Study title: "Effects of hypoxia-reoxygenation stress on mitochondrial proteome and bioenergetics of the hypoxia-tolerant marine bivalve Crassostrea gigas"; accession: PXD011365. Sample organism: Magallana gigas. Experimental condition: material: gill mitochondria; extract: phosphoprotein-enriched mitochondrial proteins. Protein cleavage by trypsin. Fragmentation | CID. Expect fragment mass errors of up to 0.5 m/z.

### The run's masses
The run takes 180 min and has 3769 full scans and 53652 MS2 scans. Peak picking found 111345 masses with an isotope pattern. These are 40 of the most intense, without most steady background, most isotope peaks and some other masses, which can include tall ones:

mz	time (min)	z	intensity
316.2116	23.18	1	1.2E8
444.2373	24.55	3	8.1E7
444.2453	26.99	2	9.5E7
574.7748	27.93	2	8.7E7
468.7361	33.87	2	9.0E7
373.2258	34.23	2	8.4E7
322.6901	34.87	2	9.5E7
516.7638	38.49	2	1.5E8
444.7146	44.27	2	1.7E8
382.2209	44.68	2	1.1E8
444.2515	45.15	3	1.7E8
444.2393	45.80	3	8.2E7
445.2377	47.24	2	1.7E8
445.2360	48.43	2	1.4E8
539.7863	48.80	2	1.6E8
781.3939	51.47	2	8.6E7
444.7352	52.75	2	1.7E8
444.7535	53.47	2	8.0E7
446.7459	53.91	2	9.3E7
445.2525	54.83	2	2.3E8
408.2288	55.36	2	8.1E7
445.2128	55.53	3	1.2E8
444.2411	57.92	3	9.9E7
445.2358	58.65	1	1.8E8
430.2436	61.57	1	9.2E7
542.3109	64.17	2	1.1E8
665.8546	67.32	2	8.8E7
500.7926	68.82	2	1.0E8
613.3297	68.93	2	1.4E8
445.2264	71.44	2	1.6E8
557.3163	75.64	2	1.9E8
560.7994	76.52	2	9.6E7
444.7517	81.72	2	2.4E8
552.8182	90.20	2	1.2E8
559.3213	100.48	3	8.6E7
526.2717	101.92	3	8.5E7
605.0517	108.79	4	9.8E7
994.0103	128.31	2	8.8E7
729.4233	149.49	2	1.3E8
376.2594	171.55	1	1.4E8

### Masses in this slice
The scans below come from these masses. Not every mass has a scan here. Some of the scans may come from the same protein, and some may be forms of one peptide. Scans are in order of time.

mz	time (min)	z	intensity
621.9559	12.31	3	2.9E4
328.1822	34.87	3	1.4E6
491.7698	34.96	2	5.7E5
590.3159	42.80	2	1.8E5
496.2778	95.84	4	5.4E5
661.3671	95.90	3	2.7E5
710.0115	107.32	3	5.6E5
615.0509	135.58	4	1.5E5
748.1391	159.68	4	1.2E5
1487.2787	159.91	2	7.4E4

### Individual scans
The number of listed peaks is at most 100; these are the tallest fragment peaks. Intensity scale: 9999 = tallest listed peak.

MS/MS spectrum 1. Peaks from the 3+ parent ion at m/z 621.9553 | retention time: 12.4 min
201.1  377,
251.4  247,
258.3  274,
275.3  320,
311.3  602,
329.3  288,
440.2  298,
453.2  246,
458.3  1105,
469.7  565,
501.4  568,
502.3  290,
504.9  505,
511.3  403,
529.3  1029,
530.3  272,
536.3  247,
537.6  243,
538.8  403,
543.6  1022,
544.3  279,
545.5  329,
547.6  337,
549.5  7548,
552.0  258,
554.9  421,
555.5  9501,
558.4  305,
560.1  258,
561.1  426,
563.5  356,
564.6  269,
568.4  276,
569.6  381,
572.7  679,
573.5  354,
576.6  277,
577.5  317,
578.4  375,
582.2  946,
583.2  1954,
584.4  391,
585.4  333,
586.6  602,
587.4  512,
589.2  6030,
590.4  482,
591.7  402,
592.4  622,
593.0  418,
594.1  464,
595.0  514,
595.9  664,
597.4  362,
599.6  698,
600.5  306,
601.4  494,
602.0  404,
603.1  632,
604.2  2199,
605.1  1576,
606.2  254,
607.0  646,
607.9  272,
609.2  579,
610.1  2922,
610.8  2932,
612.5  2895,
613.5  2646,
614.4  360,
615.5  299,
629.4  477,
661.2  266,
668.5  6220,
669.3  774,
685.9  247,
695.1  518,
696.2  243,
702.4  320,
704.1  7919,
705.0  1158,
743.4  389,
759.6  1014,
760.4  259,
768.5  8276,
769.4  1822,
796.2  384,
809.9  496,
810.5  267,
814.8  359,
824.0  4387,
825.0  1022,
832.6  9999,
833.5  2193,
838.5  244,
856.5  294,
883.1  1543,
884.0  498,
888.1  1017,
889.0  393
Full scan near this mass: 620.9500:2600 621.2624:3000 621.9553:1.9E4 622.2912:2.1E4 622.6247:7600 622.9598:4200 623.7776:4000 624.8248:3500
Sequence: VTQEAN(+0.98)GSTAGSSGDPEKK
Conf.: 95%
Protein: Ras-related protein Rab-5B (CGI_10027132, K1PWR7, Magallana gigas)
Explained peaks: {"201.1": "b2", "275.3": "y2", "329.3": "b3", "458.3": "b4", "529.3": "b5", "530.3": "b5 isotope", "543.6": "b12-H2O^2+", "555.5": "y17^3+", "582.2": "y12^2+", "589.2": "y18^3+", "610.8": "y13^2+", "668.5": "y14^2+", "704.1": "y15^2+", "759.6": "y16-H2O^2+", "768.5": "y16^2+", "832.6": "y17^2+", "883.1": "y18^2+"}

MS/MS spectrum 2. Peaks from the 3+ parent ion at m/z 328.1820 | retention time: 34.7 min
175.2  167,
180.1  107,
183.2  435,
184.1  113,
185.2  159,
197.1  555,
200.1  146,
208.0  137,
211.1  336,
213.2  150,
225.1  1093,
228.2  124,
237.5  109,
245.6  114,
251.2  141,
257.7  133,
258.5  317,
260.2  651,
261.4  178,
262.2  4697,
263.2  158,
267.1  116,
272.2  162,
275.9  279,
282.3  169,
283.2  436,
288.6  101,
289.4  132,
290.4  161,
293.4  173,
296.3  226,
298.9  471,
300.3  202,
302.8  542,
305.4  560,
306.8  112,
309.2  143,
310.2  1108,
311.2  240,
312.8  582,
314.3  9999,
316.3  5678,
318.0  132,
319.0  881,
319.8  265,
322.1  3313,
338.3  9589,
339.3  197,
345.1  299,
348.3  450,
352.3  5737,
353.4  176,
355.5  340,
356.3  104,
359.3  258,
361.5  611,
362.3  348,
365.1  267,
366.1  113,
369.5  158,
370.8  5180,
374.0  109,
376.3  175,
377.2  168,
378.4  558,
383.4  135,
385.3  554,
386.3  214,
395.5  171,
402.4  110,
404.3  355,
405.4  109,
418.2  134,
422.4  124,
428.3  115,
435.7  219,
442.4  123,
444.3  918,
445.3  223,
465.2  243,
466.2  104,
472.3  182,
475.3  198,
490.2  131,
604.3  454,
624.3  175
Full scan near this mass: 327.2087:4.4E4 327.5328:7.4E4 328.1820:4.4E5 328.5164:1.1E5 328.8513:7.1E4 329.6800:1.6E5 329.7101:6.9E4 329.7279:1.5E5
Sequence: ELLHEVSR
Conf.: 99%
Protein: Acyl-CoA synthetase short-chain family member 3, mitochondrial (A0A8W8N0W1, Magallana gigas)
Explained peaks: {"225.1": "b2-H2O", "262.2": "y2", "314.3": "y5^2+", "322.1": "p-H2O^3+", "338.3": "b3-H2O", "352.3": "b6-H2O^2+", "370.8": "y6^2+"}

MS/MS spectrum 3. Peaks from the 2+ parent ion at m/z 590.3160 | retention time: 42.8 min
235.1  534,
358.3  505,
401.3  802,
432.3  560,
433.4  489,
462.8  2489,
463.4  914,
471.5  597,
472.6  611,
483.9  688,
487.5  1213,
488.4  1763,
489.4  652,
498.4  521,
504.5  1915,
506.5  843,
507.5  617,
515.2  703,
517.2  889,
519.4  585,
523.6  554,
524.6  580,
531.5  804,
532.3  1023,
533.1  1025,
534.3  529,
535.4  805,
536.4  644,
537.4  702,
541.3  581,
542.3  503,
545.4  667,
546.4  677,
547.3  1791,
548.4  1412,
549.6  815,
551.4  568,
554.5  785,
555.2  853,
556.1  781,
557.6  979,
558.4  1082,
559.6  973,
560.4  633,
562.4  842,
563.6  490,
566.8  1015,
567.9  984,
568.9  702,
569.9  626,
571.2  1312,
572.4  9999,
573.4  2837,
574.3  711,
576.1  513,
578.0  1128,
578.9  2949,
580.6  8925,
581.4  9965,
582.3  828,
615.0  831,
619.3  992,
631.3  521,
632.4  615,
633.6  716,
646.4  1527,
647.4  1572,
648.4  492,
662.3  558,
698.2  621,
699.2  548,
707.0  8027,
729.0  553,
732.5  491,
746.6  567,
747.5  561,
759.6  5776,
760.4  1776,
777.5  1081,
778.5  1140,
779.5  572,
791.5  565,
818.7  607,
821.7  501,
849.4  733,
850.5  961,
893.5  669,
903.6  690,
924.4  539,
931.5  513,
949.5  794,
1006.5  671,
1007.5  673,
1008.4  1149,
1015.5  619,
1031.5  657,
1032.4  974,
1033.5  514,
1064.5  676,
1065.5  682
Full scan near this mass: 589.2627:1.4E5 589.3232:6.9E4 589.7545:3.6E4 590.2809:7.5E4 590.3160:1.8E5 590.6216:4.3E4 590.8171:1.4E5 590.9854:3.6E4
Sequence: unidentified

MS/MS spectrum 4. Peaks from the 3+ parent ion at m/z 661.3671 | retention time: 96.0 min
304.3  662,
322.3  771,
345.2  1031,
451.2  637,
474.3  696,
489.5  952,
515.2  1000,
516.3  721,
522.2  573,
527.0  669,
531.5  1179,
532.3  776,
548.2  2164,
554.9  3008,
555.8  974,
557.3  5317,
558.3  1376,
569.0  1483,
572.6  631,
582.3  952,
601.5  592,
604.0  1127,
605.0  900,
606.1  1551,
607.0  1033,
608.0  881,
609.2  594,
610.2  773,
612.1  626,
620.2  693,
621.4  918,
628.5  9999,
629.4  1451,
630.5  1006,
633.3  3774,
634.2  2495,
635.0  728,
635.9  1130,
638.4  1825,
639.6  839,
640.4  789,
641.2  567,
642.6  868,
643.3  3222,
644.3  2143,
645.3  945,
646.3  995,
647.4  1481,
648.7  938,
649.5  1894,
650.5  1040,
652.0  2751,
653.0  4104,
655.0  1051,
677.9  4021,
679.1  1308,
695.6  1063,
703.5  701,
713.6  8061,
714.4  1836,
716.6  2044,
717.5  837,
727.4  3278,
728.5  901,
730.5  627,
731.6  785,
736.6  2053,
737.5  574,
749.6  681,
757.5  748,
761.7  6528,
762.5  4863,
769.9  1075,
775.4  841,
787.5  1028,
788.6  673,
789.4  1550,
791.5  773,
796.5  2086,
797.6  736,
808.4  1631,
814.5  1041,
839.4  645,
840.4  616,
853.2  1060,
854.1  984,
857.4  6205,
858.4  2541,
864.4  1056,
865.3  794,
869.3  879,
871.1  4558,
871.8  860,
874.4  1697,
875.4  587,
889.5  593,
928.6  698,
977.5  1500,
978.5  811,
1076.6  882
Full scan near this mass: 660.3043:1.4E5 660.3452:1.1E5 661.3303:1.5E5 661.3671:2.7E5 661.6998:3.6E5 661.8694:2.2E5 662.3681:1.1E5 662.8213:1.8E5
Sequence: ILKEHDVAAMFVAPTAIR
Conf.: 99%
Protein: Acyl-CoA synthetase short-chain family member 3, mitochondrial (A0A8W8N0W1, Magallana gigas)
Explained peaks: {"489.5": "b9^2+", "554.9": "b10^2+", "557.3": "y5", "558.3": "y5 isotope", "621.4": "b5", "628.5": "y6 or b11^2+", "677.9": "b12^2+", "713.6": "b13^2+", "727.4": "y7", "728.5": "y7 isotope", "761.7": "b14^2+", "814.5": "y15^2+", "874.4": "y8", "875.4": "y8 isotope", "889.5": "b8-NH3", "977.5": "b9", "978.5": "b9 isotope", "1076.6": "y10"}

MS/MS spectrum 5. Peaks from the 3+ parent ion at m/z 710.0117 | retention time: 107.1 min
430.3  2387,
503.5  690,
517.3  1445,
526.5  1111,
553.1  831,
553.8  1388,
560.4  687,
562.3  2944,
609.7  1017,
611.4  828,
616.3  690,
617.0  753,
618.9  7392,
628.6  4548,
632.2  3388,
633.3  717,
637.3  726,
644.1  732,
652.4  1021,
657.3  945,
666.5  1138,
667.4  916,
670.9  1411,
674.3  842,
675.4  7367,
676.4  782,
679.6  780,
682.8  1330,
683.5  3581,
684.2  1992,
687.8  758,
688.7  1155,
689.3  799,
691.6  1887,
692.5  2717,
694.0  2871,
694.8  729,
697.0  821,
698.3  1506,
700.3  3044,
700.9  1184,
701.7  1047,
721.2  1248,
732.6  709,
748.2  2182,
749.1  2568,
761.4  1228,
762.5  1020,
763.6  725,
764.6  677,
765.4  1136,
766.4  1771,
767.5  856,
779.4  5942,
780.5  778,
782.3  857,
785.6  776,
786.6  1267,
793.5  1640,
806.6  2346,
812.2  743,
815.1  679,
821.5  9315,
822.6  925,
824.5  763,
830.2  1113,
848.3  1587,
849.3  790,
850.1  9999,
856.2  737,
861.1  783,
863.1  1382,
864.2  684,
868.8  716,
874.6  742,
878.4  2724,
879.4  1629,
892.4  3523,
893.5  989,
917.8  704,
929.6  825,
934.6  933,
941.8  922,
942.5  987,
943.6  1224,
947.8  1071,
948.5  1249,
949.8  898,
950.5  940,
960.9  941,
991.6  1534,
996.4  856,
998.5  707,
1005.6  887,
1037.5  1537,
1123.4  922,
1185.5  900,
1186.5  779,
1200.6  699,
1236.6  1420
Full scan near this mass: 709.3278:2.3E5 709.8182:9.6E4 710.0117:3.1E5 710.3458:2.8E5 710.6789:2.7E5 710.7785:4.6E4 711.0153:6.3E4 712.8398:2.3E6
Sequence: HVDEGN(+0.98)GDQVAIIFDSPVSK
Conf.: 75%
Alternative assignments: HVDEGNGDQ(+0.98)VAIIFDSPVSK (prob. 10%); anything else (prob. 15%)
Same sequence; the site is what is uncertain.
Protein: Acyl-CoA synthetase short-chain family member 3, mitochondrial (A0A8W8N0W1, Magallana gigas)
Explained peaks, assuming the first: {"430.3": "y4", "503.5": "y9^2+", "517.3": "y5", "562.3": "b11^2+", "618.9": "b12^2+", "632.2": "y6", "633.3": "y6 isotope", "652.4": "y12^2+", "675.4": "b13^2+", "749.1": "b14^2+", "761.4": "y7-H2O", "779.4": "y7", "780.5": "y7 isotope", "806.6": "b15^2+", "824.5": "y16^2+", "850.1": "b16^2+", "874.6": "y8-H2O", "892.4": "y8", "893.5": "y8 isotope", "991.6": "b19^2+", "1005.6": "y9", "1123.4": "b11", "1236.6": "b12"}

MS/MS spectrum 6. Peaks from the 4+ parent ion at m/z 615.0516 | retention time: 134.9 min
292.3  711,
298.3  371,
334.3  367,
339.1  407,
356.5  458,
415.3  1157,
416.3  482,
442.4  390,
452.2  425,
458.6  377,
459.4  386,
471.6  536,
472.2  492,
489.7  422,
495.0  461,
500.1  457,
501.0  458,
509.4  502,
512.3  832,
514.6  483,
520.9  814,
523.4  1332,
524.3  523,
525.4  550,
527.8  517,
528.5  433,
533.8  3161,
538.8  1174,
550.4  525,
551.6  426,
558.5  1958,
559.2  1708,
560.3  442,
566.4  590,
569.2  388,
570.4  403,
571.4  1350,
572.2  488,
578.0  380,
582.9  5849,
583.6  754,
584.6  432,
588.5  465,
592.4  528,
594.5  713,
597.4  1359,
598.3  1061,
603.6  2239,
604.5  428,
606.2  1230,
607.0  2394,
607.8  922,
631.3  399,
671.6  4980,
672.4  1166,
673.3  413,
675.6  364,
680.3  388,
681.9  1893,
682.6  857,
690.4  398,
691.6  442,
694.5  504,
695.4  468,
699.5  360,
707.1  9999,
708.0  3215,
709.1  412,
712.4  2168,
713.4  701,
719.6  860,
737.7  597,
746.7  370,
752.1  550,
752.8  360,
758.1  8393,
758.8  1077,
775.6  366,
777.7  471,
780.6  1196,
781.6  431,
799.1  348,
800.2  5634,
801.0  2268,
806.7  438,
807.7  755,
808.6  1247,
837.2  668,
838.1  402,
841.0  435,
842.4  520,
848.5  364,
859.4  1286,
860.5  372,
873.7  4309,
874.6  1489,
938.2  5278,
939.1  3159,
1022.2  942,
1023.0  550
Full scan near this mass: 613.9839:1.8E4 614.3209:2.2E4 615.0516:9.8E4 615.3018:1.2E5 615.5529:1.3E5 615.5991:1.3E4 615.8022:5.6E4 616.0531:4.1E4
Sequence: SVNNPAEFWAEASEDIVWHKK
Conf.: 99%
Protein: Acyl-CoA synthetase short-chain family member 3, mitochondrial (A0A8W8N0W1, Magallana gigas)
Explained peaks: {"415.3": "b4", "512.3": "b5", "523.4": "b9^2+", "533.8": "y13^3+", "559.2": "b10^2+", "571.4": "y9^2+", "582.9": "y14^3+", "607.0": "y10^2+", "671.6": "y11^2+", "681.9": "y17^3+", "707.1": "y12^2+", "712.4": "b7", "713.4": "b7 isotope", "758.1": "y19^3+ or b14-H2O^2+", "800.2": "y13^2+", "859.4": "b8", "860.5": "b8 isotope", "873.7": "y14^2+", "938.2": "y15^2+", "1022.2": "y17^2+"}

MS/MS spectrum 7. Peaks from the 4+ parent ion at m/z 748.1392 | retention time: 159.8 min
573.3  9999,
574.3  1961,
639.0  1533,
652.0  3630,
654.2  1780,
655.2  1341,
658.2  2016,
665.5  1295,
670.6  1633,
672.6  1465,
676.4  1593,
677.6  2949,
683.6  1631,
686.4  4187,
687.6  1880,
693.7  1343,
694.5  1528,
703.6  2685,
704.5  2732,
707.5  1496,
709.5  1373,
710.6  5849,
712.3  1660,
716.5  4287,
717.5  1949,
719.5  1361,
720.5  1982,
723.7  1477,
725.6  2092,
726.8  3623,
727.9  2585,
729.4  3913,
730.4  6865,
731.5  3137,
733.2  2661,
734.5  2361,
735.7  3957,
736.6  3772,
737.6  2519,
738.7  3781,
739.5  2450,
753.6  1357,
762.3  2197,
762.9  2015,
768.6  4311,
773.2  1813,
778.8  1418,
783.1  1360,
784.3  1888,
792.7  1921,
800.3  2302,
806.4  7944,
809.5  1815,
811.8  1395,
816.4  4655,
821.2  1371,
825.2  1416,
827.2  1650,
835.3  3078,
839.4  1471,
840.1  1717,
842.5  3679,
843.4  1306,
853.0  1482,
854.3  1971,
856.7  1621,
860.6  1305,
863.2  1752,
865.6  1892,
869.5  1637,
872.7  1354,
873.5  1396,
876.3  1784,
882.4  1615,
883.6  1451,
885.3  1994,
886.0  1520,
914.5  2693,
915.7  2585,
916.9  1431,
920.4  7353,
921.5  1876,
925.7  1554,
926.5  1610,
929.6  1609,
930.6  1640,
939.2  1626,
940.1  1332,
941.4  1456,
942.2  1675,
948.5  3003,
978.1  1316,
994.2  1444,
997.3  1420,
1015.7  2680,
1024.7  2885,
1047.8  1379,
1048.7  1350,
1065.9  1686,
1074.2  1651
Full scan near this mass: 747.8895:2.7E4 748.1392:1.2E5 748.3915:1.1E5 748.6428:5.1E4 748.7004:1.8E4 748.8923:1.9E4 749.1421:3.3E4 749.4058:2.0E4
Sequence: LSTGAIEEAIM(+15.99)TSEDIAEVAVVGIPDTLK with an M+1 precursor
Conf.: 65%
Alternative assignments: anything else (prob. 35%)
Protein: Acyl-CoA synthetase short-chain family member 3, mitochondrial (A0A8W8N0W1, Magallana gigas), if the peptide is right
Explained peaks: {"573.3": "y5", "574.3": "y5 isotope", "686.4": "y6", "687.6": "y6 isotope", "835.3": "y16^2+", "842.5": "y8", "843.4": "y8 isotope", "1024.7": "b20^2+"}

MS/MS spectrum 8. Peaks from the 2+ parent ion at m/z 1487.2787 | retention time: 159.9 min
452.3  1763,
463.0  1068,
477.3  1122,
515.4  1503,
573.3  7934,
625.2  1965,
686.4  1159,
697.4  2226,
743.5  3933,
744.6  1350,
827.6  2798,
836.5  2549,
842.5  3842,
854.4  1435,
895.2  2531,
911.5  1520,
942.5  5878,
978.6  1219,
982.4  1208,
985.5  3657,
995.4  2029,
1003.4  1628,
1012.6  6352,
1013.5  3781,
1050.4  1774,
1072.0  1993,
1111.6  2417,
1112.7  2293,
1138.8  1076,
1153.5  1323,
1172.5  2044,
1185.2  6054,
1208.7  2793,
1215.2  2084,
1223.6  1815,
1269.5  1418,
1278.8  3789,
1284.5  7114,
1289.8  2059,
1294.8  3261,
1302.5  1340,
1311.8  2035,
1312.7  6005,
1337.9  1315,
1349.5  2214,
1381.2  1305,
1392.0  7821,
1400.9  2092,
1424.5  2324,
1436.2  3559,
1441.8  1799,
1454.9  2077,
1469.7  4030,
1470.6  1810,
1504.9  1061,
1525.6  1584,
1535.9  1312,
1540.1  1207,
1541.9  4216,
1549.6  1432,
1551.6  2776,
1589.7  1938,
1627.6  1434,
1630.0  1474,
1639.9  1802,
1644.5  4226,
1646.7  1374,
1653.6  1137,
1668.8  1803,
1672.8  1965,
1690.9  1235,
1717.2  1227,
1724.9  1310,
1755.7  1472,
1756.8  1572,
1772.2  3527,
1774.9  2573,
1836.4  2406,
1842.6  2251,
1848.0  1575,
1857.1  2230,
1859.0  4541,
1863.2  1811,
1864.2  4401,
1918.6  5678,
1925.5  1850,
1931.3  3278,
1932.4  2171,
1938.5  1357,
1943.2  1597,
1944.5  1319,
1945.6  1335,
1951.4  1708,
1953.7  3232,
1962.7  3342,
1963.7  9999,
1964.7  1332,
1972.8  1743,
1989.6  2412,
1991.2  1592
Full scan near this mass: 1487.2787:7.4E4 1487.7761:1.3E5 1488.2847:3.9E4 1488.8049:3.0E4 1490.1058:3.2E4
Sequence: LSTGAIEEAIMTSEDIAEVAVVGIPDTLK with an M+1 precursor
Conf.: 99%
Protein: Acyl-CoA synthetase short-chain family member 3, mitochondrial (A0A8W8N0W1, Magallana gigas)
Explained peaks: {"515.4": "a6", "573.3": "y5", "686.4": "y6", "743.5": "y7", "744.6": "y7 isotope", "842.5": "y8", "854.4": "b9-H2O", "985.5": "b10", "1012.6": "y10", "1013.5": "y10 isotope", "1111.6": "y11", "1311.8": "y13", "1668.8": "y16", "1857.1": "y18"}

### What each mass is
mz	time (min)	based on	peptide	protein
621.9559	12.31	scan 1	VTQEAN(+0.98)GSTAGSSGDPEKK	Ras-related protein Rab-5B (K1PWR7)
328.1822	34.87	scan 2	ELLHEVSR	Acyl-CoA synthetase short-chain family member 3, mitochondrial (A0A8W8N0W1)
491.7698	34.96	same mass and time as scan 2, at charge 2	ELLHEVSR	Acyl-CoA synthetase short-chain family member 3, mitochondrial (A0A8W8N0W1)
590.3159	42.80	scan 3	not assigned	-
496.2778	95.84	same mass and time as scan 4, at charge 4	ILKEHDVAAMFVAPTAIR	Acyl-CoA synthetase short-chain family member 3, mitochondrial (A0A8W8N0W1)
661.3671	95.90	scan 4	ILKEHDVAAMFVAPTAIR	Acyl-CoA synthetase short-chain family member 3, mitochondrial (A0A8W8N0W1)
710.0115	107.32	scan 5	HVDEGN(+0.98)GDQVAIIFDSPVSK (site uncertain)	Acyl-CoA synthetase short-chain family member 3, mitochondrial (A0A8W8N0W1)
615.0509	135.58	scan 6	SVNNPAEFWAEASEDIVWHKK	Acyl-CoA synthetase short-chain family member 3, mitochondrial (A0A8W8N0W1)
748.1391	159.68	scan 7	LSTGAIEEAIM(+15.99)TSEDIAEVAVVGIPDTLK with an M+1 precursor (uncertain)	Acyl-CoA synthetase short-chain family member 3, mitochondrial (A0A8W8N0W1), if the peptide is right
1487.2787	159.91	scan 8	LSTGAIEEAIMTSEDIAEVAVVGIPDTLK with an M+1 precursor	Acyl-CoA synthetase short-chain family member 3, mitochondrial (A0A8W8N0W1)

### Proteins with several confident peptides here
- Scans 2, 4, 5, 6 and 8: 5 peptides of Acyl-CoA synthetase short-chain family member 3, mitochondrial (A0A8W8N0W1, Magallana gigas). These scans cover residues 52-72, 103-122, 131-138, 364-381 and 550-578 of its 679 residues. Scan 7 may belong here too.